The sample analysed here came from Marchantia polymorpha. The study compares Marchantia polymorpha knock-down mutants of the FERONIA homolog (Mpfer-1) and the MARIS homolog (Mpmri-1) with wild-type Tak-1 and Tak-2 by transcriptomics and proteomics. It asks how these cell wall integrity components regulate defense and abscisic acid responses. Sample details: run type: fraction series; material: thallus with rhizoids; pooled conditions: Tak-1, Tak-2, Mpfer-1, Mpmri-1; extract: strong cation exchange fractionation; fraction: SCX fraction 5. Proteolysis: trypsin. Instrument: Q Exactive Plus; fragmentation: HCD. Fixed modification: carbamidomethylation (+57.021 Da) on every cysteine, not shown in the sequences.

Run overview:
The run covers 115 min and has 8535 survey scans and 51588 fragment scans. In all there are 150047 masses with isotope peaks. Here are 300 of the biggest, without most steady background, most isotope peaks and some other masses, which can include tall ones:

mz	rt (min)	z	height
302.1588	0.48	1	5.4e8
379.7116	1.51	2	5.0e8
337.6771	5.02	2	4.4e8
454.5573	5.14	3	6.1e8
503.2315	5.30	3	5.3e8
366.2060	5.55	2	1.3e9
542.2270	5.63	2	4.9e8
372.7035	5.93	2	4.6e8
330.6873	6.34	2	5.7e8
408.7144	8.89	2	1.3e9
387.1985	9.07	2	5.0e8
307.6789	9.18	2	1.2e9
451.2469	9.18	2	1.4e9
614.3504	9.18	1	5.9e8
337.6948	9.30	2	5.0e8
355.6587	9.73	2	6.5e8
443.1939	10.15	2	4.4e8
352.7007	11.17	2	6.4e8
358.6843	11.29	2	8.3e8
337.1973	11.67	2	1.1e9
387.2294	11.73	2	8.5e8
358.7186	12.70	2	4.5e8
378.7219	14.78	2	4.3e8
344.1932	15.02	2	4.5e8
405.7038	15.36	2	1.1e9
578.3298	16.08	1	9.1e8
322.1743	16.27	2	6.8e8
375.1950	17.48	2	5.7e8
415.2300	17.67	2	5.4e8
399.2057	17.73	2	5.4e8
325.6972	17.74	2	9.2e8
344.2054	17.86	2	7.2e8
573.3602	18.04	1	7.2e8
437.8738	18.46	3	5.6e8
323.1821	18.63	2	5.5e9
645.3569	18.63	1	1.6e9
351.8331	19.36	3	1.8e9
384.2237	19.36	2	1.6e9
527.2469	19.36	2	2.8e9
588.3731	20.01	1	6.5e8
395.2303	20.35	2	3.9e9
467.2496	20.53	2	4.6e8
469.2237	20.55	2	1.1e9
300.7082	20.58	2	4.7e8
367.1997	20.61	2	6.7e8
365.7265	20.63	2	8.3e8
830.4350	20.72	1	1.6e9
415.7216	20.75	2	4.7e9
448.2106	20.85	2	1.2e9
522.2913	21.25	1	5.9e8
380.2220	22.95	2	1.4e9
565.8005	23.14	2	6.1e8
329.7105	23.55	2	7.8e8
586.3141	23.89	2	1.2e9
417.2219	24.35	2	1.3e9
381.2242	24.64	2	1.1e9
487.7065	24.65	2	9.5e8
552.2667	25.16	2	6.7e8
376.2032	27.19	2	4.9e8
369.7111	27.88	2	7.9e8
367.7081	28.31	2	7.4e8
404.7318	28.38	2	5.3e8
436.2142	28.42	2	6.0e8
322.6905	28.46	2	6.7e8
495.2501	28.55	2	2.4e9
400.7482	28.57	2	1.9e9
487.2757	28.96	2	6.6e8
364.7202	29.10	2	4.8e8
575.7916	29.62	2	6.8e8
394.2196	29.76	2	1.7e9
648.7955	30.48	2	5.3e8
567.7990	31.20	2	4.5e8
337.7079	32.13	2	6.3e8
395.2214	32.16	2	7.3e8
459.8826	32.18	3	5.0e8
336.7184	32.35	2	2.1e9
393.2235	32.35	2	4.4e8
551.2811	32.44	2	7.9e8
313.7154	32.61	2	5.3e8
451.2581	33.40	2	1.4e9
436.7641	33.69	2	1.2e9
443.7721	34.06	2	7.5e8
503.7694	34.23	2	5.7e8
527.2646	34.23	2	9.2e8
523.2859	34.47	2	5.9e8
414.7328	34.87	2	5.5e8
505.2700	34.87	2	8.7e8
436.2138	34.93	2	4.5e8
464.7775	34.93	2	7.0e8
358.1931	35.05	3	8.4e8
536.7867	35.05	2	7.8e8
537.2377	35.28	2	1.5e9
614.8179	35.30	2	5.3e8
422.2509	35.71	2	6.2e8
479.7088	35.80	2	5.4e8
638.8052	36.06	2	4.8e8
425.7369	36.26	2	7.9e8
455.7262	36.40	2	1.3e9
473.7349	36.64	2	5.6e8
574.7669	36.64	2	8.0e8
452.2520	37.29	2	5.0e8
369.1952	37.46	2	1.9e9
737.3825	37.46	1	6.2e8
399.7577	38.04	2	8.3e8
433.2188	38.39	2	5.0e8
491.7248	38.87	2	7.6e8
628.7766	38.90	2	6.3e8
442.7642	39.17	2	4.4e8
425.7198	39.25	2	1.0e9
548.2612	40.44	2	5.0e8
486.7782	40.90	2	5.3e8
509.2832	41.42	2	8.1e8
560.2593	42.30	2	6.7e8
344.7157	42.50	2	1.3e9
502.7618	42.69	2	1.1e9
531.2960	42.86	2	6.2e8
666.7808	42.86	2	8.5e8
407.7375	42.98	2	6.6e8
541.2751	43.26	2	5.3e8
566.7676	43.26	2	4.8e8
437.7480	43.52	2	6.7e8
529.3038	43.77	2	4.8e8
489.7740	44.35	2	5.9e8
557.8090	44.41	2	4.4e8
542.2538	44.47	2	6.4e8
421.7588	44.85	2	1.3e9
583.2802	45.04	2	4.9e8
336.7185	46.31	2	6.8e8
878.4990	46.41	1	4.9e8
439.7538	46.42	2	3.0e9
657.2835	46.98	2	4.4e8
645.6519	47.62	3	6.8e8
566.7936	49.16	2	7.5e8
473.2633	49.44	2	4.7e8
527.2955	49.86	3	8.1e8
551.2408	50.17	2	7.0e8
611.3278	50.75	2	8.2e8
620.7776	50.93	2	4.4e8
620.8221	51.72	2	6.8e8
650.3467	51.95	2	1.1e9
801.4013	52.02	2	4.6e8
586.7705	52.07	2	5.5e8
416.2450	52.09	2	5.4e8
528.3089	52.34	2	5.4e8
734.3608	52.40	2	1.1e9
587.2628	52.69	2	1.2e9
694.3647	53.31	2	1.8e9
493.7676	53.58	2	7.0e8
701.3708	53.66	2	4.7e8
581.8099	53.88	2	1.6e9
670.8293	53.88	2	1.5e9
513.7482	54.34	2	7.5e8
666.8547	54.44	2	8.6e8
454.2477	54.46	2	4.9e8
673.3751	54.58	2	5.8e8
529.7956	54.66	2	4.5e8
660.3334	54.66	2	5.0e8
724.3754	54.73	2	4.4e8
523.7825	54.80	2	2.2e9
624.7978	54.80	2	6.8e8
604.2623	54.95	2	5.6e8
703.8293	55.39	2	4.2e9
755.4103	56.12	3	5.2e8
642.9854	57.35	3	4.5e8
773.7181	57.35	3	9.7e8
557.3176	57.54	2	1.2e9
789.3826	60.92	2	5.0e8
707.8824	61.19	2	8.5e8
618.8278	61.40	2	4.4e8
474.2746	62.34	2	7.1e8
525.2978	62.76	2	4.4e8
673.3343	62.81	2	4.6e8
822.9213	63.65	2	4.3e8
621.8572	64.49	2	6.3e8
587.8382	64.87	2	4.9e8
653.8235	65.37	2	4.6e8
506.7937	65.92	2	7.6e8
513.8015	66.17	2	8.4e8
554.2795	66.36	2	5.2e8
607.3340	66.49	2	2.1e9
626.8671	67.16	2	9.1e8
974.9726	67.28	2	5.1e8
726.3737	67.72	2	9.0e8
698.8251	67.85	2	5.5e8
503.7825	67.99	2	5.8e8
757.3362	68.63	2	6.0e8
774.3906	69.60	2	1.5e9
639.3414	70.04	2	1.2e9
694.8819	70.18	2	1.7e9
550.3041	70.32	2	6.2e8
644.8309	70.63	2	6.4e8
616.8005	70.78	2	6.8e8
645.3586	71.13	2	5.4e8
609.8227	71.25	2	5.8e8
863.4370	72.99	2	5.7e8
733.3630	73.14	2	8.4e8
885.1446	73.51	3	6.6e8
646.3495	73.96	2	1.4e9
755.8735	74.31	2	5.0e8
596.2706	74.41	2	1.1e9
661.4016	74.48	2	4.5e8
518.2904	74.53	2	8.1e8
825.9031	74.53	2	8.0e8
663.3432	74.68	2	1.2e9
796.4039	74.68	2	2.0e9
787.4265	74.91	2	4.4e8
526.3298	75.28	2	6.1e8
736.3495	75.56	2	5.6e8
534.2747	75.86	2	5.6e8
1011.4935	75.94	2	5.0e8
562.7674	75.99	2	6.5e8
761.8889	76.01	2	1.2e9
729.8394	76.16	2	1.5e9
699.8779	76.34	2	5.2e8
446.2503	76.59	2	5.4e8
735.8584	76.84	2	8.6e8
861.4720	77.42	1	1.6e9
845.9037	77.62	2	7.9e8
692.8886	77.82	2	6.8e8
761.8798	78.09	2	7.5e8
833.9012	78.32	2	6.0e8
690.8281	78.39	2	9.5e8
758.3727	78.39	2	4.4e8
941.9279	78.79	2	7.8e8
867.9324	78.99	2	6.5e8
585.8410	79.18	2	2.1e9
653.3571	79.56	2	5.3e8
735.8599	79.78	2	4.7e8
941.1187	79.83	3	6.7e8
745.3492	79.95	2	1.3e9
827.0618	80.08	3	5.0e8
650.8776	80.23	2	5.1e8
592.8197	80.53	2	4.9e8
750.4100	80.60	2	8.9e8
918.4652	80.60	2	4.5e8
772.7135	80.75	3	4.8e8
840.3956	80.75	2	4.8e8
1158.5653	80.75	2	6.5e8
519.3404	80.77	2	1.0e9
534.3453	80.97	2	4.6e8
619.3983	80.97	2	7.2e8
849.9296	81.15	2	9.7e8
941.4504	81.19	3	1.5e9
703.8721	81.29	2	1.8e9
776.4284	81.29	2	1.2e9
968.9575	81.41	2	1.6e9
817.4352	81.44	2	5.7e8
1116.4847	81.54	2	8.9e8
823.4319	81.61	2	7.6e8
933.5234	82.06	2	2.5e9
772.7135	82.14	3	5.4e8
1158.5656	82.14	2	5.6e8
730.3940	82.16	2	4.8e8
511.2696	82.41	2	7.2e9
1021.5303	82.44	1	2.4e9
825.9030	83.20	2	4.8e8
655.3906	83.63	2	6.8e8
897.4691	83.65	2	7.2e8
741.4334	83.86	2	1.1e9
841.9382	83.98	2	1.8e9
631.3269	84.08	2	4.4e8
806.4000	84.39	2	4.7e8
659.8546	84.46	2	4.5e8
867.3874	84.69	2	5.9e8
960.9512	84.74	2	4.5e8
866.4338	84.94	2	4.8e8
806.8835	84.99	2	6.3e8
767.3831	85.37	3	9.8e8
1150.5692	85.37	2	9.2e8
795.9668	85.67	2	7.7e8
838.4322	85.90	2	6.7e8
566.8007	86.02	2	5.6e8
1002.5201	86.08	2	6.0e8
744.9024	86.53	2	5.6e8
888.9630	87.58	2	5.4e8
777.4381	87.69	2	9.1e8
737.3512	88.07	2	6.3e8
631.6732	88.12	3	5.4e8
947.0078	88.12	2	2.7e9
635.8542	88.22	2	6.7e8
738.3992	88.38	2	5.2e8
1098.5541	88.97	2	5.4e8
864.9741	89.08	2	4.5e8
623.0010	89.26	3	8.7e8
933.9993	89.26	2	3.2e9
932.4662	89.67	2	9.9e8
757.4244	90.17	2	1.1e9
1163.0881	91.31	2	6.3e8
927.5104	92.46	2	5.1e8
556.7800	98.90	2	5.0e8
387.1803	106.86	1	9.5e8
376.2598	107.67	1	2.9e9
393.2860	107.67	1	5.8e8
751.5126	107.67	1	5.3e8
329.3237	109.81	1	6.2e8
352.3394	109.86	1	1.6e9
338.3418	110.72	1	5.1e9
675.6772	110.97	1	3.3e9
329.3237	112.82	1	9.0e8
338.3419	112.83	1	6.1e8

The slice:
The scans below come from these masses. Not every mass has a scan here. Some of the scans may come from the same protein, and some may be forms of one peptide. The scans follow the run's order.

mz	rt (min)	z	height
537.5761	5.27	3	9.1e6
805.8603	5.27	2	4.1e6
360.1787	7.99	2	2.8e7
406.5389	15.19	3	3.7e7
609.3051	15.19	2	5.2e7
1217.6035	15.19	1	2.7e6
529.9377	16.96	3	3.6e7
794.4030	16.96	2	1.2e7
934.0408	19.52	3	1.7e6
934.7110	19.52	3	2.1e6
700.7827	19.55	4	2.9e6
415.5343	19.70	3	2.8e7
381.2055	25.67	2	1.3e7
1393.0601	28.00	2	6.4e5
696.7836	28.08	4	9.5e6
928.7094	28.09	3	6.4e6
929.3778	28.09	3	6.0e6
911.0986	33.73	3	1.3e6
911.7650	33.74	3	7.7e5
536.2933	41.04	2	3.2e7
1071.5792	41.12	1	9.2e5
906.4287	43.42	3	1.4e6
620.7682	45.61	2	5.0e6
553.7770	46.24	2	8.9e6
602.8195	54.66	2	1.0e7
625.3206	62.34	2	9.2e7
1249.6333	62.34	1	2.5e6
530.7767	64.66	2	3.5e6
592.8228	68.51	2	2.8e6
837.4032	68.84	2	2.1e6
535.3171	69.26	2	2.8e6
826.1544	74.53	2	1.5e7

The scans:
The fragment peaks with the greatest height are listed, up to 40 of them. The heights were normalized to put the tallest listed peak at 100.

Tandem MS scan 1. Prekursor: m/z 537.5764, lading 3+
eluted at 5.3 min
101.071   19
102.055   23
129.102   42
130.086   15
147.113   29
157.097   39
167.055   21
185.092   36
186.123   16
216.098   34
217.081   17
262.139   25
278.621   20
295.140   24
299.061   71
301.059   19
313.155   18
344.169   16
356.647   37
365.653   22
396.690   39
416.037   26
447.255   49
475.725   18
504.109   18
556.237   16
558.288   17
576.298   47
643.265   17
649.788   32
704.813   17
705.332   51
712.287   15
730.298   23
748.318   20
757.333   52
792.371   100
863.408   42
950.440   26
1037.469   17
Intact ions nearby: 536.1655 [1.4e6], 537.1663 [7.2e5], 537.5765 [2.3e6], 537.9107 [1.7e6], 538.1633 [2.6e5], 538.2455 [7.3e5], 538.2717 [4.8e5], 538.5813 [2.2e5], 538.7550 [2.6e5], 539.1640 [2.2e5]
Peak assignments: y7 = 792.37; y15++ = 757.33; y4 = 447.26; y5 = 576.30; y8 = 863.41; y1-H2O = 129.10; a2 = 157.10; y7++ = 396.69; b2 = 185.09; int. SQ = 216.10; y13++ = 649.79; y1 = 147.11; y9 = 950.44; y2 = 262.14; b3-H2O = 295.14; b8-H2O = 730.30; immonium E = 102.06; immonium Q = 101.07; y9++ = 475.73; y10 = 1037.47; b7-H2O = 643.27; y14-H2O++ = 704.81; int. SE = 217.08; y5-H2O = 558.29; y6-H2O++ = 344.17; int. GK = 186.12; b6-H2O = 556.24; y1-NH3 = 130.09
Peptide call: PSQSSSSSASEEGKDK (prob. 0.99)

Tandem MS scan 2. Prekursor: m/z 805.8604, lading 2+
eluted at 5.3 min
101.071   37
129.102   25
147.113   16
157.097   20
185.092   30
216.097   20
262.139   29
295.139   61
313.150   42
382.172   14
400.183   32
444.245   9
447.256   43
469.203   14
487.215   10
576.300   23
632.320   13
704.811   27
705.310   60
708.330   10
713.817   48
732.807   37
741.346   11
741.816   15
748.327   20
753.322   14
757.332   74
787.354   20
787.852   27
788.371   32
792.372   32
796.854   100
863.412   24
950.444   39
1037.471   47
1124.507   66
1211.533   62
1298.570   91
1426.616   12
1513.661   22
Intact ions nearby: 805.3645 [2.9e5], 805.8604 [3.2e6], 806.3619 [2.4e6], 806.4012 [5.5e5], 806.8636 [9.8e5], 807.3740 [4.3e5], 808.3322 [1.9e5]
Same neutral mass as scan 1, at another charge and at about the same time. The peaks in common include scan 1's y2, y4, y5, y7, y8, y9, y10 and y15++.
Peak assignments: parent-H2O++ = 796.85; y13 = 1298.57; y15++ = 757.33; y11 = 1124.51; y12 = 1211.53; b3-H2O = 295.14; y14-NH3++ = 705.31; y14++ = 713.82; y10 = 1037.47; y4 = 447.26; b3 = 313.15; y9 = 950.44; b15++ = 732.81; immonium Q = 101.07; b4 = 400.18; y7 = 792.37; b2 = 185.09; y2 = 262.14; y14-H2O++ = 704.81; y1-H2O = 129.10; y8 = 863.41; y5 = 576.30; y15 = 1513.66; y15-H2O++ = 748.33; int. SQ = 216.10; a2 = 157.10; y1 = 147.11; b4-H2O = 382.17; b5-H2O = 469.20; y14 = 1426.62; b5 = 487.22
Peptide call: PSQSSSSSASEEGKDK (prob. 0.99)

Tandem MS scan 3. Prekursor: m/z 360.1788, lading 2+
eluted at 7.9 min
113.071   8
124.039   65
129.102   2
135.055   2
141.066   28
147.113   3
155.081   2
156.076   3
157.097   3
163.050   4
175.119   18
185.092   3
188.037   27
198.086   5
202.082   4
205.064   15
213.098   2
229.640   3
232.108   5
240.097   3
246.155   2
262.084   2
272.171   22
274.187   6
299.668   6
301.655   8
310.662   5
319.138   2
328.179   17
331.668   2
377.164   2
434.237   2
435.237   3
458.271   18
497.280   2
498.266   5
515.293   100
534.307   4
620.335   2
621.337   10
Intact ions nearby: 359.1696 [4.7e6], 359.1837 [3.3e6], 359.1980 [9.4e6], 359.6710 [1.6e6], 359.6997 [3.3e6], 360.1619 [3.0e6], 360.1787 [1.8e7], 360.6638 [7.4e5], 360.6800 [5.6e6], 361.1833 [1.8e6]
Peak assignments: y5 = 515.29; b2-CH4SO = 141.07; y4 = 458.27; y1 = 175.12; parent-CH4SO++ = 328.18; b2 = 205.06; y6-CH4SO++ = 299.67; y2 = 274.19; y5-NH3 = 498.27; b3-CH4SO = 198.09; int. PS-CO = 157.10; int. PS = 185.09; y4++ = 229.64; int. GP = 155.08; y5-H2O = 497.28; b3 = 262.08; y6++ = 331.67
Peptide call: GM(+15.99)GPSVR (prob. 0.80); else something else (prob. 0.20)

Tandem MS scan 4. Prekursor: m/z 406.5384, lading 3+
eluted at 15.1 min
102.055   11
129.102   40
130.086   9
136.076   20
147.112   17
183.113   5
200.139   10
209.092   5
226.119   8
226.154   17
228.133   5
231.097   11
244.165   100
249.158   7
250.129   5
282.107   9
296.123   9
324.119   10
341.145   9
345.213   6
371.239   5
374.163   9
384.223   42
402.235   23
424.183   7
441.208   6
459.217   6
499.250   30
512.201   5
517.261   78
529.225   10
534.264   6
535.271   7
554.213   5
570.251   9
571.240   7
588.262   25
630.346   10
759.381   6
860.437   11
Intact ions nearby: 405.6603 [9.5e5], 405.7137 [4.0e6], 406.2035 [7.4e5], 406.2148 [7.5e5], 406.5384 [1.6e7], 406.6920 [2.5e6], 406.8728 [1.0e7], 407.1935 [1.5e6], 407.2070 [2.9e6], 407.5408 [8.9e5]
Peak assignments: y2 = 244.17; y5 = 517.26; y4-H2O = 384.22; y1-H2O = 129.10; y5-H2O = 499.25; b5 = 588.26; y4 = 402.24; y1 = 147.11; y2-H2O = 226.15; int. TE = 231.10; y8 = 860.44; immonium E = 102.06; y6 = 630.35; b5-H2O = 570.25; b3-NH3 = 341.15; y1-NH3 = 130.09; b5-NH3 = 571.24; b4-H2O = 441.21; y3 = 345.21; y7 = 759.38; b4 = 459.22; y5-H2O++ = 250.13
Peptide call: NDKTEIDGTPK (prob. 0.99)

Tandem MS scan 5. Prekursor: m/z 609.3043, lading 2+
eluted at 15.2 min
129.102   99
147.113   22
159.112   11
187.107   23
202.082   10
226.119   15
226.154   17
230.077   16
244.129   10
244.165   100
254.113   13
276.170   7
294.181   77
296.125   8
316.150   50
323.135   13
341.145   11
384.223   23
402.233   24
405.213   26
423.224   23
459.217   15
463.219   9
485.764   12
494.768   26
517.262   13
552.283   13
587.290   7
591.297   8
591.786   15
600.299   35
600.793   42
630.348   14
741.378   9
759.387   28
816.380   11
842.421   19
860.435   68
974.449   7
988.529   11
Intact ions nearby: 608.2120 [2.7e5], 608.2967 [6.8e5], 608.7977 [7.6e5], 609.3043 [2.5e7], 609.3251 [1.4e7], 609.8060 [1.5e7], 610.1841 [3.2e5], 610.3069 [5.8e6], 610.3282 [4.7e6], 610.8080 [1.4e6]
Same neutral mass as scan 4, in a different charge state and at about the same time. Recurring here: that scan's b4, y1, y2, y4, y5, y6, y7 and y8.
Peak assignments: y2 = 244.17; y1-H2O = 129.10; y8 = 860.44; parent-NH3++ = 600.79; parent-H2O++ = 600.30; y7 = 759.39; y9++ = 494.77; y4 = 402.23; y4-H2O = 384.22; y1 = 147.11; y8-H2O = 842.42; y2-H2O = 226.15; b2 = 230.08; b4 = 459.22; y6 = 630.35; y10++ = 552.28; y5 = 517.26; y9-H2O++ = 485.76; y9 = 988.53; b3-NH3 = 341.15; b7 = 816.38; a2 = 202.08; int. DK = 244.13; y7-H2O = 741.38; b9 = 974.45
Peptide call: NDKTEIDGTPK (prob. 0.99)

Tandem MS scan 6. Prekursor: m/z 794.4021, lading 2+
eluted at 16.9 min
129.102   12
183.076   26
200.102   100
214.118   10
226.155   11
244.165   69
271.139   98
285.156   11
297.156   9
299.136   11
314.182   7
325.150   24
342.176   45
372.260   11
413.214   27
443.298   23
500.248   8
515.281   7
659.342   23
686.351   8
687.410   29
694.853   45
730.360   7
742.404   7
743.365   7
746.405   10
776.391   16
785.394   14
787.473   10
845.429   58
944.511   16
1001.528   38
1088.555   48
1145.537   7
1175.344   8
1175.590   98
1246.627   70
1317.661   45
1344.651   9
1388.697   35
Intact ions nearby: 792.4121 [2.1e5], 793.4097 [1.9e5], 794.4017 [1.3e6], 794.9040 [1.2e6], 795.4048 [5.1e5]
Peak assignments: b2 = 200.10; y12 = 1175.59; b3 = 271.14; y13 = 1246.63; y2 = 244.17; y8 = 845.43; y11 = 1088.56; b4 = 342.18; y14 = 1317.66; y15++ = 694.85; y10 = 1001.53; y15 = 1388.70; b5 = 413.21; b2-NH3 = 183.08; b4-NH3 = 325.15; y14++ = 659.34; y4 = 443.30; y9 = 944.51; parent-H2O++ = 785.39; y1-H2O = 129.10; y3 = 372.26; y2-H2O = 226.16; int. AAA = 214.12; b15 = 1344.65; b6 = 500.25; a4 = 314.18; b9 = 743.37
Peptide call: AQAAASSGVGETDAKPK (prob. 0.99)

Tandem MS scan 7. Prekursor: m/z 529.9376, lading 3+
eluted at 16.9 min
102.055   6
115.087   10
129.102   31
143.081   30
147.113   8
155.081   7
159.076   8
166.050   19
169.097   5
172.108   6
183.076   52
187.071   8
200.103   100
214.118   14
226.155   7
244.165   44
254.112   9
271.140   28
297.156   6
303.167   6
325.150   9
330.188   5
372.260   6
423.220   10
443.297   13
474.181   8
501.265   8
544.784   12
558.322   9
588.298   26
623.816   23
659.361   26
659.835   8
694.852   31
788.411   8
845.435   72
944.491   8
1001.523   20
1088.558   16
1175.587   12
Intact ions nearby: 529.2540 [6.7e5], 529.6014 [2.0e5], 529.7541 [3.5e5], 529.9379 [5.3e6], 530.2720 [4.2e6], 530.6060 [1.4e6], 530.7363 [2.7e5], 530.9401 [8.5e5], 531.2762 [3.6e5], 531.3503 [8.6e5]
Same neutral mass as scan 6, in a different charge state and at about the same time. The peaks in common include scan 6's y2, y3, y4, y8, y10, y11, y12 and y15++.
Peak assignments: b2 = 200.10; y8 = 845.44; b2-NH3 = 183.08; y2 = 244.17; y1-H2O = 129.10; y15++ = 694.85; int. AA = 143.08; b3 = 271.14; y12++ = 588.30; y13++ = 623.82; y10 = 1001.52; y11 = 1088.56; int. AAA = 214.12; y4 = 443.30; y11++ = 544.78; y12 = 1175.59; int. AA-CO = 115.09; y8++ = 423.22; b4-NH3 = 325.15; b3-NH3 = 254.11; y5 = 558.32; int. GE = 187.07; int. AS = 159.08; y7 = 788.41; y1 = 147.11; y10++ = 501.27; y2-H2O = 226.16; y3 = 372.26; immonium E = 102.06; a2 = 172.11; y6++ = 330.19
Peptide call: AQAAASSGVGETDAKPK (prob. 0.99)

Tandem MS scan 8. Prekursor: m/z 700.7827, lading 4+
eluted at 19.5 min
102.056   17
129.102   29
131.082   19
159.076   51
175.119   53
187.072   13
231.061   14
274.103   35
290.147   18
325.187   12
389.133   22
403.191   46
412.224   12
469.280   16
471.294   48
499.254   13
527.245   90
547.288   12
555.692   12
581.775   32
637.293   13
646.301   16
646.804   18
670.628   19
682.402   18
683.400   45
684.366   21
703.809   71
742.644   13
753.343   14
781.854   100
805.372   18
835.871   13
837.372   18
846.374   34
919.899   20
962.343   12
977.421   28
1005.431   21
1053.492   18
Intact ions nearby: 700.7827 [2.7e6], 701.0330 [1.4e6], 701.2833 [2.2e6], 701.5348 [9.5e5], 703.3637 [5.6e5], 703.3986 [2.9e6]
Peak assignments: y15++ = 781.85; y13++ = 703.81; y1 = 175.12; b2 = 159.08; y7++ = 403.19; b3 = 274.10; y16++ = 846.37; y11++ = 581.78; y9 = 977.42; b4 = 389.13; y19++ = 1005.43; y17++ = 919.90; a2 = 131.08; y19+++ = 670.63; y2 = 290.15; y12++ iso1 = 646.80; y16-H2O++ = 837.37; y7 = 805.37; immonium E = 102.06; y12++ = 646.30; y14++ = 753.34; int. DD = 231.06; int. GE = 187.07; y12-H2O++ = 637.29; y21+++ = 742.64; b10 = 962.34; y4 = 547.29
Peptide call: TGDDGEDTGNM(+15.99)EGVDEGKGDSGNKEDR (prob. 0.99)

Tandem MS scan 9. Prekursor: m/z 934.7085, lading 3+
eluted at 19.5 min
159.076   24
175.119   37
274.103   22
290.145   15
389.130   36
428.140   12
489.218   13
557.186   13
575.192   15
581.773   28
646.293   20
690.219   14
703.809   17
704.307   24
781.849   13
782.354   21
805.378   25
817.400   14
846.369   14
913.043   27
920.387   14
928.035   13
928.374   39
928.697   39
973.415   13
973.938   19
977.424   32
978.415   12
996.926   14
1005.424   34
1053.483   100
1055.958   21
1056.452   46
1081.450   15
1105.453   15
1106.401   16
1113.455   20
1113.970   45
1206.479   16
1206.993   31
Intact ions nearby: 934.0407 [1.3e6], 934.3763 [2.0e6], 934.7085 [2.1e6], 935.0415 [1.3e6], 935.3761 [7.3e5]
Peak assignments: y20++ iso1 = 1056.45; parent-NH3+++ = 928.37; y1 = 175.12; b4 = 389.13; y19++ = 1005.42; y9 = 977.42; y11++ = 581.77; y7 = 805.38; b2 = 159.08; y13++ iso1 = 704.31; b3 = 274.10; y20++ = 1055.96; y15++ iso1 = 782.35; y21++ = 1113.46; y12++ = 646.29; y13++ = 703.81; y23++ = 1206.48; y2 = 290.15; b6 = 575.19; b7 = 690.22; y16++ = 846.37; b6-H2O = 557.19; y15++ = 781.85; parent-H2O+++ = 928.04; y9++ = 489.22; b5-H2O = 428.14
Peptide call: TGDDGEDTGNM(+15.99)EGVDEGKGDSGNKEDR with an M+2 precursor (prob. 0.99)

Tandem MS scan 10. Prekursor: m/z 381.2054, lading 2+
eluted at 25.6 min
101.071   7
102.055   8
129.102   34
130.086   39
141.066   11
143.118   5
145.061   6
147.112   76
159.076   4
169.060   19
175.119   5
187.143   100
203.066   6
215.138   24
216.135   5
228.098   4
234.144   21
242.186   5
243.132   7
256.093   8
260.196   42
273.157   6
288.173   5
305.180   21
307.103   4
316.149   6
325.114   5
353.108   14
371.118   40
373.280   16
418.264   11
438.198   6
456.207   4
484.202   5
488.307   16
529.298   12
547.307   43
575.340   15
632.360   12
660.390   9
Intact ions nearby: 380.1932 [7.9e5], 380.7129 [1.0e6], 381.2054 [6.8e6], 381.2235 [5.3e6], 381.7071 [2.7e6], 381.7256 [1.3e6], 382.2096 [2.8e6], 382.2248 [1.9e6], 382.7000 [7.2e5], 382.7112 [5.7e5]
Peak assignments: y1 = 147.11; y2 = 260.20; b4-H2O = 371.12; y1-NH3 = 130.09; y1-H2O = 129.10; b2-H2O = 169.06; y3 = 373.28; y4 = 488.31; y5 = 575.34; y6 = 632.36; a1 = 102.06; b3-H2O = 256.09; int. GS = 145.06; int. SDL = 316.15; int. SD = 203.07; y2-H2O = 242.19; b5-H2O = 484.20; y5++ = 288.17; a2 = 159.08
Peptide call: EGSDLLK (prob. 0.99)
Looks chimeric with: TLEIASK [z=2] - b2 = 215.14; y2 = 234.14; y3 = 305.18; y4 = 418.26; y5 = 547.31; y6 = 660.39

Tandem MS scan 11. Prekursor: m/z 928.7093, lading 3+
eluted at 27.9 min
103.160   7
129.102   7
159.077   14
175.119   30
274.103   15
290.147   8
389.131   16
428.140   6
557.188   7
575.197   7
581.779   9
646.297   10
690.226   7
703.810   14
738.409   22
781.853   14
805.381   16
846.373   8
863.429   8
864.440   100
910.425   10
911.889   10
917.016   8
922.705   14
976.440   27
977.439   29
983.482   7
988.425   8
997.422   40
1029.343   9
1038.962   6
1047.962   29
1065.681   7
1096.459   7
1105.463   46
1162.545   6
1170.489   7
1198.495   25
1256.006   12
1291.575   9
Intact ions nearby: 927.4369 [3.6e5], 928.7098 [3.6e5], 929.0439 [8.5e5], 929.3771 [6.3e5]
Compared with scan 8, the neutral mass is about 16.00 Da lighter. Recurring here: scan 8's y2, y7, y9, y11++, y12++, y13++, y15++ and y16++. Shifted by that mass, divided by the ion's charge: that scan's y17++ to 911.89, y19++ to 997.42.
Peak assignments: y21++ = 1105.46; y19++ = 997.42; y1 = 175.12; y20++ = 1047.96; y9 = 977.44; y23++ = 1198.50; b4 = 389.13; y7 = 805.38; b3 = 274.10; y15++ = 781.85; parent-H2O+++ = 922.71; b2 = 159.08; y13++ = 703.81; y24++ = 1256.01; y17++ = 911.89; y12++ = 646.30; y11++ = 581.78; y12 = 1291.58; y2 = 290.15; y19-H2O++ = 988.43; y16++ = 846.37; b7 = 690.23; y21-H2O++ = 1096.46; b6 = 575.20; b6-H2O = 557.19; y11 = 1162.55; y20-H2O++ = 1038.96; b5-H2O = 428.14
Peptide call: TGDDGEDTGNMEGVDEGKGDSGNKEDR (prob. 0.99)

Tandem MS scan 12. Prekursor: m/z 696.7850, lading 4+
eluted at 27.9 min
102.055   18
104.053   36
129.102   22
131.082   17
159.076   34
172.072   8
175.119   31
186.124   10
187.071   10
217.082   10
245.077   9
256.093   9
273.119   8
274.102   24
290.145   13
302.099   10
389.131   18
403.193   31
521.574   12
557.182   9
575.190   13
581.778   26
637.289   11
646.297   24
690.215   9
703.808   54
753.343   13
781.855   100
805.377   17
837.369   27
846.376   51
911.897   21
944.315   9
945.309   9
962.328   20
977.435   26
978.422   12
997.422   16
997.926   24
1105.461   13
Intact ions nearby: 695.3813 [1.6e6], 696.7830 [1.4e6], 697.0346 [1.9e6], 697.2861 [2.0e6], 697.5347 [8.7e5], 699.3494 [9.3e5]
The same neutral mass as scan 11, at another charge and at about the same time. Shared peaks include that scan's y11++, y12++, y13++, y15++, y16++, y17++, y19++ and y21++.
Peak assignments: y15++ = 781.86; y13++ = 703.81; y16++ = 846.38; immonium M = 104.05; b2 = 159.08; y1 = 175.12; y7++ = 403.19; y16-H2O++ = 837.37; y9 = 977.44; y11++ = 581.78; y19++ iso1 = 997.93; b3 = 274.10; y12++ = 646.30; y17++ = 911.90; b10 = 962.33; immonium E = 102.06; b4 = 389.13; y7 = 805.38; a2 = 131.08; y19++ = 997.42; y14++ = 753.34; b6 = 575.19; y2 = 290.15; y21++ = 1105.46; y15+++ = 521.57; y12-H2O++ = 637.29; int. DGE = 302.10; int. GE = 187.07; int. GK = 186.12; int. DT = 217.08; b6-H2O = 557.18; int. ED = 245.08; b10-NH3 = 945.31; b7 = 690.22; b10-H2O = 944.32; b3-H2O = 256.09; y2-NH3 = 273.12; int. GN = 172.07
Peptide call: TGDDGEDTGNMEGVDEGKGDSGNKEDR (prob. 0.99)

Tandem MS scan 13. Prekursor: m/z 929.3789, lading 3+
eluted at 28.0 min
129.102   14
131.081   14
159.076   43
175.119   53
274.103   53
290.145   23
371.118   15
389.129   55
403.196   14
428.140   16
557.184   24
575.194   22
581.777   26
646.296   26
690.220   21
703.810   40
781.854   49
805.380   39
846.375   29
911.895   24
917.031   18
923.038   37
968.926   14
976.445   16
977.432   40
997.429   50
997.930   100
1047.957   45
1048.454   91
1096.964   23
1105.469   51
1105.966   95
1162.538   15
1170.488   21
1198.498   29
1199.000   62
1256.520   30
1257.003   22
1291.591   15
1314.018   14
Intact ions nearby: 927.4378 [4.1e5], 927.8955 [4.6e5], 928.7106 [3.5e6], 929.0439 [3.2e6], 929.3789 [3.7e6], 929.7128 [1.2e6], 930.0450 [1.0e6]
Peak assignments: y19++ iso1 = 997.93; y21++ iso1 = 1105.97; y20++ iso1 = 1048.45; y23++ iso1 = 1199.00; b4 = 389.13; b3 = 274.10; y1 = 175.12; y21++ = 1105.47; y19++ = 997.43; y15++ = 781.85; y20++ = 1047.96; b2 = 159.08; y9 = 977.43; y13++ = 703.81; y7 = 805.38; parent-NH3+++ = 923.04; y16++ = 846.38; y23++ = 1198.50; y11++ = 581.78; y12++ = 646.30; y17++ = 911.90; b6-H2O = 557.18; y2 = 290.15; b6 = 575.19; b7 = 690.22; b5-H2O = 428.14; b4-H2O = 371.12; y12 = 1291.59; y11 = 1162.54; y18++ = 968.93; a2 = 131.08; y7++ = 403.20
Peptide call: TGDDGEDTGNMEGVDEGKGDSGNKEDR with an M+2 precursor (prob. 0.99)

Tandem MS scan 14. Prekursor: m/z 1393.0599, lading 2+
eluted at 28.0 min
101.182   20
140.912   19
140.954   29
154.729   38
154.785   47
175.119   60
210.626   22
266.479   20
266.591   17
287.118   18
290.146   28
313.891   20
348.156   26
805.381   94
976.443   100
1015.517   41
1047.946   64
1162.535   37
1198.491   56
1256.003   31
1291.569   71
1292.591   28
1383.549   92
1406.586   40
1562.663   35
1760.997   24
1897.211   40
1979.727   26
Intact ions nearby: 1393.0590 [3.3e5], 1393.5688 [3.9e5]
Peak assignments: y7 = 805.38; parent-H2O++ = 1383.55; y12 = 1291.57; y20++ = 1047.95; y1 = 175.12; y23++ = 1198.49; y11 = 1162.54; y24++ = 1256.00; y2 = 290.15; b20 = 1979.73
Peptide call: TGDDGEDTGNMEGVDEGKGDSGNKEDR with an M+1 precursor (prob. 0.90)

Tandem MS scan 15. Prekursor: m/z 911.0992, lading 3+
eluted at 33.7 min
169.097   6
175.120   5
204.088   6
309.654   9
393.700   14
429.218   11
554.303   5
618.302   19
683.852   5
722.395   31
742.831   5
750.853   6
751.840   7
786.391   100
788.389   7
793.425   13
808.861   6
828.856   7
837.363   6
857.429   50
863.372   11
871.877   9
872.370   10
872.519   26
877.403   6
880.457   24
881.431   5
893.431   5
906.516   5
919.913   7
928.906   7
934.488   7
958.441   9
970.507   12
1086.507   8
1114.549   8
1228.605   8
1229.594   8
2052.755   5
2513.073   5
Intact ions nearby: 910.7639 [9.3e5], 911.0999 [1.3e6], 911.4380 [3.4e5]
Peak assignments: y7 = 786.39; y8 = 857.43; y7-CH4SO = 722.40; y5 = 618.30; y7++ = 393.70; y8-CH4SO = 793.43; y9 = 970.51; y8++ = 429.22; b18-NH3++ = 872.37; y5++ = 309.65; b10 = 958.44; b18-H2O++ = 871.88; b11 = 1086.51; y12 = 1228.61; b19-NH3++ = 928.91; b15++ = 751.84; b17-NH3++ = 828.86; int. AP = 169.10; b17++ = 837.36; b16++ = 808.86; y9-CH4SO = 906.52; y1 = 175.12; b15-H2O++ = 742.83; y5-CH4SO = 554.30
Peptide call: VGGTEEEGKAQSNSQNGSIAPAPAM(+15.99)QR with an M+1 precursor (prob. 0.85); else something else (prob. 0.15)

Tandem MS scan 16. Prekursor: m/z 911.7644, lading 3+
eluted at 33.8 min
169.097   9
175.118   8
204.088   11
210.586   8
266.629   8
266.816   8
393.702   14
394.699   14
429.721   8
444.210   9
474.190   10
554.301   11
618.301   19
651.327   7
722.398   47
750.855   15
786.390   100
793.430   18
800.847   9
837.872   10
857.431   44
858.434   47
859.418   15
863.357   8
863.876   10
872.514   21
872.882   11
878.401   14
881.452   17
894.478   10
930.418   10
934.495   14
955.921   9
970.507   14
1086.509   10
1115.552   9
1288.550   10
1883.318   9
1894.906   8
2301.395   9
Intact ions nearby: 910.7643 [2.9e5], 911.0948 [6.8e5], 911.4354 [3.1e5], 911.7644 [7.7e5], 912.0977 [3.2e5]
Peak assignments: y7 = 786.39; y8 iso1 = 858.43; y7-CH4SO = 722.40; y8 = 857.43; y5 = 618.30; y8-CH4SO = 793.43; y17-H2O++ = 878.40; y7++ = 393.70; y9 = 970.51; b18-NH3++ = 872.88; y5-CH4SO = 554.30; b17++ = 837.87; b13 = 1288.55; b11 = 1086.51; b5 = 444.21; b16-NH3++ = 800.85; int. AP = 169.10; y1 = 175.12
Peptide call: VGGTEEEGKAQSN(+0.98)SQNGSIAPAPAM(+15.99)QR with an M+2 precursor (prob. 0.35); else VGGTEEEGKAQSNSQNGSIAPAPAM(+15.99)QR with an M+3 precursor (prob. 0.30); else VGGTEEEGKAQSNSQN(+0.98)GSIAPAPAM(+15.99)QR with an M+2 precursor (prob. 0.20); else something else (prob. 0.15)

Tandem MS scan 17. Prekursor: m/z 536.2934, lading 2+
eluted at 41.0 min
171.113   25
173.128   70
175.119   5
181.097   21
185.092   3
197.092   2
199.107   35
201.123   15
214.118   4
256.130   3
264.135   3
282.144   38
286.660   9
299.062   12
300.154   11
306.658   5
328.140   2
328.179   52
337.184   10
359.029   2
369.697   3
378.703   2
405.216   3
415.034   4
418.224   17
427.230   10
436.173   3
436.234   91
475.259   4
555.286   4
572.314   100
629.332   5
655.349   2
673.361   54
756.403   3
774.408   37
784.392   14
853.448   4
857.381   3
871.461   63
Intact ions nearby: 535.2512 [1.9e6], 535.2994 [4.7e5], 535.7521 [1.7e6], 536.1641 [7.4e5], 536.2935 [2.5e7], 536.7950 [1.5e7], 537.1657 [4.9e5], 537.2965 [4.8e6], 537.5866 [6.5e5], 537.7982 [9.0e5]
Peak assignments: y5 = 572.31; y8++ = 436.23; a2 = 173.13; y8 = 871.46; y6 = 673.36; y6-H2O++ = 328.18; int. PTT-H2O = 282.14; y7 = 774.41; int. PT = 199.11; int. PT-CO = 171.11; int. PT-H2O = 181.10; b2 = 201.12; int. PTT = 300.15; y6++ = 337.18; y8-H2O++ = 427.23; y5++ = 286.66; y1 = 175.12; int. VN = 214.12; y8-H2O = 853.45; y5-NH3 = 555.29; y4 = 475.26; int. PS = 185.09; y7-H2O = 756.40; y6-H2O = 655.35; y7-H2O++ = 378.70
Peptide call: SLPTTPSVNR (prob. 0.99)

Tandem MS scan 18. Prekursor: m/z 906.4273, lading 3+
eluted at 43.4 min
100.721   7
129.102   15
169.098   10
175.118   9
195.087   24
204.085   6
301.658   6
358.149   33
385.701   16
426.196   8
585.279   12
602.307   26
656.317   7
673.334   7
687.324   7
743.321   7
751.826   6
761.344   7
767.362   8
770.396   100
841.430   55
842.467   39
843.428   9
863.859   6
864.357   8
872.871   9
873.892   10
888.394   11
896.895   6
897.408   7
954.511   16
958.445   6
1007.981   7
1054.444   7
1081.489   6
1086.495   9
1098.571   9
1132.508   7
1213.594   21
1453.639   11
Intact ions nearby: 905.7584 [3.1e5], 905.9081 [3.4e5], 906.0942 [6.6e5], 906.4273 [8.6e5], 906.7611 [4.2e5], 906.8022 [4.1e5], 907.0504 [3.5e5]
Peak assignments: y7 = 770.40; y8 = 841.43; y5 = 602.31; y12 = 1213.59; y9 = 954.51; y7++ = 385.70; a2 = 129.10; y5-NH3 = 585.28; int. AP = 169.10; y1 = 175.12; b11 = 1086.50; y11 = 1098.57; b18-NH3++ = 872.87; b5-H2O = 426.20; y6-NH3 = 656.32; y6 = 673.33; b24-H2O++ = 1132.51; b15-NH3++ = 743.32; b15++ = 751.83; b10 = 958.45; y5++ = 301.66
Peptide call: VGGTEEEGKAQSNSQN(+0.98)GSIAPAPAMQR with an M+2 precursor (prob. 0.90)

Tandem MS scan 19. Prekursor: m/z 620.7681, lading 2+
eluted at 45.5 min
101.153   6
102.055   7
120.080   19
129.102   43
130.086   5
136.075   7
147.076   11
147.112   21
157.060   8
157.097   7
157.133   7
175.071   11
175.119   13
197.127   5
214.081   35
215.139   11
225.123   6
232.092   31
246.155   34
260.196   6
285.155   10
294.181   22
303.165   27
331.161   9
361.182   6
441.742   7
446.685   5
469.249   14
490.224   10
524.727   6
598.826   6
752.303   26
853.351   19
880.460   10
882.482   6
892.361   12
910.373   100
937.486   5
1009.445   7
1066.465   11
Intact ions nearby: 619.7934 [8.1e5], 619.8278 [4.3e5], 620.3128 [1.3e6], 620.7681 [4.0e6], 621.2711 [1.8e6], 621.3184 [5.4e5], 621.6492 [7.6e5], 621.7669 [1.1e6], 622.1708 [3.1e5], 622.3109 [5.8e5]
Peak assignments: y8 = 910.37; int. GV-CO = 129.10; b3-H2O = 214.08; y2 = 246.16; b3 = 232.09; a4 = 303.17; y6 = 752.30; y7 = 853.35; y1 = 175.12; y8-H2O = 892.36; b2 = 175.07; y10 = 1066.47; a2 = 147.08; y4 = 490.22; b4 = 331.16; b2-H2O = 157.06; y9 = 1009.45; int. GV = 157.10; immonium E = 102.06; y10-H2O++ = 524.73; y3 = 361.18; y8-H2O++ = 446.69
Peptide call: SSGVGTMMEDAR (prob. 0.99)

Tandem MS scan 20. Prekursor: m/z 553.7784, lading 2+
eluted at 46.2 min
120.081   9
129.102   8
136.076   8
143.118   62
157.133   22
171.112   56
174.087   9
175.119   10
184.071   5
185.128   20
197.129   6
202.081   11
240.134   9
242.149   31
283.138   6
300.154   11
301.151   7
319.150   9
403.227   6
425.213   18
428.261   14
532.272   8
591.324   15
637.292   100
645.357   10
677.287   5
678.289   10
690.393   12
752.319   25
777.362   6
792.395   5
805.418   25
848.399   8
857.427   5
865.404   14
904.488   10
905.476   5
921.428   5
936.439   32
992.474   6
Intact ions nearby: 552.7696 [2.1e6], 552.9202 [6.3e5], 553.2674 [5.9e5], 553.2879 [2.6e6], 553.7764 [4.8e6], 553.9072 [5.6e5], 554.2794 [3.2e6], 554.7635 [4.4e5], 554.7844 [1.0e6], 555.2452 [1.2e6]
Peak assignments: y5 = 637.29; a2 = 143.12; b2 = 171.11; y8 = 936.44; b3 = 242.15; y6 = 752.32; int. AL-CO = 157.13; int. AL = 185.13; y3 = 425.21; y7 = 865.40; int. ALD = 300.15; y1 = 175.12; y5++ = 319.15; immonium Y = 136.08
Peptide call: AVALDPDYSR (prob. 0.99)

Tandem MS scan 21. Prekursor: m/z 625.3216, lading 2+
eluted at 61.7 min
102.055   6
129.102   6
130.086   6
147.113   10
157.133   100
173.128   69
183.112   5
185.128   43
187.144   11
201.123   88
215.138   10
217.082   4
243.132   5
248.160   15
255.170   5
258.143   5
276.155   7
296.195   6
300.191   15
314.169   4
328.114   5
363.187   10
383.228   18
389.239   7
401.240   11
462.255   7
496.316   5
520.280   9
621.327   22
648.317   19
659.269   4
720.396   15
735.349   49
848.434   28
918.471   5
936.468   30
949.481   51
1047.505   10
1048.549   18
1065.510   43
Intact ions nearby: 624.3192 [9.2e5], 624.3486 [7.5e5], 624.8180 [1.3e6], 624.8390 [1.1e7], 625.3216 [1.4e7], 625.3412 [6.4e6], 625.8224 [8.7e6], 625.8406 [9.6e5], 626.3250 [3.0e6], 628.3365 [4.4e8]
Peak assignments: a2 = 157.13; y9 = 1065.51; b2 = 185.13; y8 = 936.47; y5 = 621.33; y6 = 720.40; y1 = 147.11; y9-H2O = 1047.51; int. IE-CO = 215.14; y4 = 520.28; y2 = 276.16; y3 = 389.24; immonium E = 102.06; y1-NH3 = 130.09; y1-H2O = 129.10; int. IE = 243.13; y2-H2O = 258.14; int. ES = 217.08; b3 = 314.17
Peptide call: AIESEVTMIEK (prob. 0.99)
Looks chimeric with: SLVTISGEVDTK [z=2] - b2 = 201.12; y2 = 248.16; b3 = 300.19; y3 = 363.19; b4 = 401.24; y4 = 462.26; y6 = 648.32; y7 = 735.35; y8 = 848.43; y9 = 949.48; y10 = 1048.55

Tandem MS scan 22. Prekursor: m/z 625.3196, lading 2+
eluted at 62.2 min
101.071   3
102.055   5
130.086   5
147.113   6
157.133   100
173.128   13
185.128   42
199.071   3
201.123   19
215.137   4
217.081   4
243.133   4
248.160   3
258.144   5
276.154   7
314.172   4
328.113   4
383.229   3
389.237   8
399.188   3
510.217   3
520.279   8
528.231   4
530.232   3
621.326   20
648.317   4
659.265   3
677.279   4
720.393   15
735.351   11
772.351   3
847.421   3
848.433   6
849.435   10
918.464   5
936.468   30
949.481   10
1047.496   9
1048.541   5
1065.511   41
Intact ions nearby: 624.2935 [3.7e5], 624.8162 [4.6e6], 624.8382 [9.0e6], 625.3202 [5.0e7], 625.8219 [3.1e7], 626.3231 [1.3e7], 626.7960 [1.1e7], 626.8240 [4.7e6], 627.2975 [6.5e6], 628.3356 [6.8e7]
Same precursor as scan 21. Shared peaks include scan 21's y1, y2, y3, y4, y5, y6, y8 and y9.
Peak assignments: a2 = 157.13; b2 = 185.13; y9 = 1065.51; y8 = 936.47; y5 = 621.33; y6 = 720.39; y7 = 849.44; y9-H2O = 1047.50; y4 = 520.28; y3 = 389.24; y2 = 276.15; y1 = 147.11; y2-H2O = 258.14; immonium E = 102.06; y8-H2O = 918.46; y1-NH3 = 130.09; b3 = 314.17; int. IE-CO = 215.14; int. ES = 217.08; int. IE = 243.13; int. ES-H2O = 199.07
Peptide call: AIESEVTMIEK (prob. 0.99)
Looks chimeric with: SLVTISGEVDTK [z=2] - b2 = 201.12; y2 = 248.16; y6 = 648.32; y7 = 735.35; y8 = 848.43; y9 = 949.48

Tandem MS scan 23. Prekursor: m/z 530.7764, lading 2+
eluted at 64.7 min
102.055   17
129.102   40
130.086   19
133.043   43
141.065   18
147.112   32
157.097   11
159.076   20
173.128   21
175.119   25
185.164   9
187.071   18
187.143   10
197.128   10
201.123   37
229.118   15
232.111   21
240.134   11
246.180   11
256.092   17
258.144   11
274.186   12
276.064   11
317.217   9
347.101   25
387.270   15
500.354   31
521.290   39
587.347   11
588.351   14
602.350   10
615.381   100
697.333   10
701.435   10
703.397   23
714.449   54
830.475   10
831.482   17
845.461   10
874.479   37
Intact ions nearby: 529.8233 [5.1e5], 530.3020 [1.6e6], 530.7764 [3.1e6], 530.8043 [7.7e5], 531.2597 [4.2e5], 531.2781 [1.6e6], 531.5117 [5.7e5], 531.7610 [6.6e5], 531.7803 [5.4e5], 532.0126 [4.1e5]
Peak assignments: y5 = 615.38; y6 = 714.45; immonium C(cam) = 133.04; y7 = 874.48; y4 = 500.35; b3 = 347.10; y1 = 175.12; a2 = 159.08; b2 = 187.07; y3 = 387.27; y2 = 274.19
Peptide call: ADCVDLLVR (prob. 0.99)

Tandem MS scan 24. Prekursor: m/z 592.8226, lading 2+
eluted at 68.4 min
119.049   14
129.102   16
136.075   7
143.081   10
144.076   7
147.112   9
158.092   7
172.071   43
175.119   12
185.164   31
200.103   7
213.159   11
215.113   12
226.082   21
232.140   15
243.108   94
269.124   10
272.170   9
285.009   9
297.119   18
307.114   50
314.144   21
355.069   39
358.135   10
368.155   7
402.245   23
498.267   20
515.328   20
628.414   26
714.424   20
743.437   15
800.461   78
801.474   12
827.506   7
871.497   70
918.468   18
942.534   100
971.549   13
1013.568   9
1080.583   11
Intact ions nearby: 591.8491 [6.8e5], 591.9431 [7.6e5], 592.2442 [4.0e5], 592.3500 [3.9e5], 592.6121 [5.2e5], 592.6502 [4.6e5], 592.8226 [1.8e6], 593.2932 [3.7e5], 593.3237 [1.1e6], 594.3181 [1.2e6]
Peak assignments: y10 = 942.53; b3 = 243.11; y8 = 800.46; y9 = 871.50; b2 = 172.07; y6 = 628.41; y4 = 402.25; b3-NH3 = 226.08; b4 = 314.14; y5 = 515.33; b4-NH3 = 297.12; y7 = 743.44; y2 = 232.14; a3 = 215.11; y1 = 175.12; int. AA = 143.08; y11 = 1013.57; a2 = 144.08; y1-NH3 = 158.09; int. GAA = 200.10; b5-NH3 = 368.16
Peptide call: NGAAAGDILGIGR (prob. 0.99)

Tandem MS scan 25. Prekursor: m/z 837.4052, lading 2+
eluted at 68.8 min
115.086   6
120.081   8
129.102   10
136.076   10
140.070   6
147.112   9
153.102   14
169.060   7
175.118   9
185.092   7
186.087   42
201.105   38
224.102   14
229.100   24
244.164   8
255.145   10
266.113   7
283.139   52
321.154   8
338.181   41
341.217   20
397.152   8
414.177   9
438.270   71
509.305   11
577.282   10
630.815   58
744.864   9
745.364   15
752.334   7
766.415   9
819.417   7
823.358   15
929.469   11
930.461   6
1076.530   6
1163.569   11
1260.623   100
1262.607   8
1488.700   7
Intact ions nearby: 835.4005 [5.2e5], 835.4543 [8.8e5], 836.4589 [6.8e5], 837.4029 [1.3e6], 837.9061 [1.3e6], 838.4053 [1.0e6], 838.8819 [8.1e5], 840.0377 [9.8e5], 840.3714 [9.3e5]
Peak assignments: y11 = 1260.62; y4 = 438.27; y11++ = 630.82; b3 = 283.14; b2 = 186.09; int. PM-CO = 201.11; int. PM = 229.10; y3 = 341.22; y13++ iso1 = 745.36; y10 = 1163.57; y5 = 509.31; y8 = 929.47; y1-H2O = 129.10; immonium Y = 136.08; a3 = 255.15; y1 = 147.11; b4 = 414.18; y13++ = 744.86; y2 = 244.16; b4-NH3 = 397.15; immonium F = 120.08; b2-NH3 = 169.06; b3-NH3 = 266.11; int. PS = 185.09; y9 = 1076.53
Peptide call: ANPMPSFYQEAPPPK (prob. 0.99)

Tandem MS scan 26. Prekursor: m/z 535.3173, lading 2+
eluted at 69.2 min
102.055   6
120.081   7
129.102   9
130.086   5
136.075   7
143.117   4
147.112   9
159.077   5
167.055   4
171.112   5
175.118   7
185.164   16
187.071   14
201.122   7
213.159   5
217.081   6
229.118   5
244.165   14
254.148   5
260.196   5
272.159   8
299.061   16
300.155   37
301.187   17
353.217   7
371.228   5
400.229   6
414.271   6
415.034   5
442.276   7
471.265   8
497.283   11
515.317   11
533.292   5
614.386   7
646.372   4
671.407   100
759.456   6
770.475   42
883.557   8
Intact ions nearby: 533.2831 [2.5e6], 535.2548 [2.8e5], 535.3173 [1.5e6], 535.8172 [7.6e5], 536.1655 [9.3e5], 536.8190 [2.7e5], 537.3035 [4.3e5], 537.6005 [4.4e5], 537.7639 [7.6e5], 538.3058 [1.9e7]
Peak assignments: no ion series assigned
Peptide call: not identified

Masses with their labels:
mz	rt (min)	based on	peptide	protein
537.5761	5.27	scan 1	PSQSSSSSASEEGKDK	TPX2 C-terminal domain-containing protein (A0A176VI50)
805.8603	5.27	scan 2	PSQSSSSSASEEGKDK	TPX2 C-terminal domain-containing protein (A0A176VI50)
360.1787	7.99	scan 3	GM(+15.99)GPSVR (uncertain)	Ketol-acid reductoisomerase, chloroplastic (A0AAF6APK1), if the peptide is right
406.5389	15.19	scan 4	NDKTEIDGTPK	TPX2 C-terminal domain-containing protein (A0A176VI50)
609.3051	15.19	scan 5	NDKTEIDGTPK	TPX2 C-terminal domain-containing protein (A0A176VI50)
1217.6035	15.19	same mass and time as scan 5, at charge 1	NDKTEIDGTPK	TPX2 C-terminal domain-containing protein (A0A176VI50)
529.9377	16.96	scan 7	AQAAASSGVGETDAKPK	TPX2 C-terminal domain-containing protein (A0A176VI50)
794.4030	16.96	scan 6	AQAAASSGVGETDAKPK	TPX2 C-terminal domain-containing protein (A0A176VI50)
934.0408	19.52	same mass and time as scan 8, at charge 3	TGDDGEDTGNM(+15.99)EGVDEGKGDSGNKEDR	TPX2 C-terminal domain-containing protein (A0A176VI50)
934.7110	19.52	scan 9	TGDDGEDTGNM(+15.99)EGVDEGKGDSGNKEDR with an M+2 precursor	TPX2 C-terminal domain-containing protein (A0A176VI50)
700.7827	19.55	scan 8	TGDDGEDTGNM(+15.99)EGVDEGKGDSGNKEDR	TPX2 C-terminal domain-containing protein (A0A176VI50)
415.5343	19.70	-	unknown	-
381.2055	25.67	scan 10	EGSDLLK	Uncharacterized protein (A0A176W7W6)
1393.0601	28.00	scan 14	TGDDGEDTGNMEGVDEGKGDSGNKEDR with an M+1 precursor	TPX2 C-terminal domain-containing protein (A0A176VI50)
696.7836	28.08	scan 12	TGDDGEDTGNMEGVDEGKGDSGNKEDR	TPX2 C-terminal domain-containing protein (A0A176VI50)
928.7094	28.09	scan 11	TGDDGEDTGNMEGVDEGKGDSGNKEDR	TPX2 C-terminal domain-containing protein (A0A176VI50)
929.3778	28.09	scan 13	TGDDGEDTGNMEGVDEGKGDSGNKEDR with an M+2 precursor	TPX2 C-terminal domain-containing protein (A0A176VI50)
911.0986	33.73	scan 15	VGGTEEEGKAQSNSQNGSIAPAPAM(+15.99)QR with an M+1 precursor	Vacuolar protein sorting-associated protein 41 homolog (A0AAF6BM62)
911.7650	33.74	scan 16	VGGTEEEGKAQSN(+0.98)SQNGSIAPAPAM(+15.99)QR with an M+2 precursor (uncertain)	Vacuolar protein sorting-associated protein 41 homolog (A0AAF6BM62)
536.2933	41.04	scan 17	SLPTTPSVNR	TPX2 C-terminal domain-containing protein (A0A176VI50)
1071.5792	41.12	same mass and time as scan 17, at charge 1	SLPTTPSVNR	TPX2 C-terminal domain-containing protein (A0A176VI50)
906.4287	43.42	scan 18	VGGTEEEGKAQSNSQN(+0.98)GSIAPAPAMQR with an M+2 precursor	Vacuolar protein sorting-associated protein 41 homolog (A0AAF6BM62)
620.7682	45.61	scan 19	SSGVGTMMEDAR	TPX2 C-terminal domain-containing protein (A0A176VI50)
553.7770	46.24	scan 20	AVALDPDYSR	Vacuolar protein sorting-associated protein 41 homolog (A0AAF6BM62)
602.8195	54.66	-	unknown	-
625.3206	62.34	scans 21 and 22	AIESEVTMIEK	Uncharacterized protein (A0A176W7W6)
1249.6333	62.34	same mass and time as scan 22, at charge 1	AIESEVTMIEK	Uncharacterized protein (A0A176W7W6)
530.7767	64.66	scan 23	ADCVDLLVR	Vacuolar protein sorting-associated protein 41 homolog (A0AAF6BM62)
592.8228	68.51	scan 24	NGAAAGDILGIGR	Vacuolar protein sorting-associated protein 41 homolog (A0AAF6BM62)
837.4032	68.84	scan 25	ANPMPSFYQEAPPPK	TPX2 C-terminal domain-containing protein (A0A176VI50)
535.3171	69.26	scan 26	unknown	-
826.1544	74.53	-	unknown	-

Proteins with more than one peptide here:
- Scans 1, 2, 4, 5, 6, 7, 8, 9, 11, 12, 13, 14, 17, 19 and 25: 7 peptides of TPX2 C-terminal domain-containing protein (AXG93_517s1340, A0A176VI50). These scans cover residues 116-142, 191-201, 217-226, 390-404, 426-437, 495-511 and 574-589 of its 636 residues.
- Scans 10, 21 and 22: 2 peptides of Uncharacterized protein (AXG93_1862s1280, A0A176W7W6). These scans cover residues 96-113 of its 181 residues.
- Scans 15, 16, 18, 20, 23 and 24: 4 peptides of Vacuolar protein sorting-associated protein 41 homolog (Mp_6g00750, A0AAF6BM62). These scans cover residues 142-151, 264-276, 828-836 and 847-873 of its 1012 residues.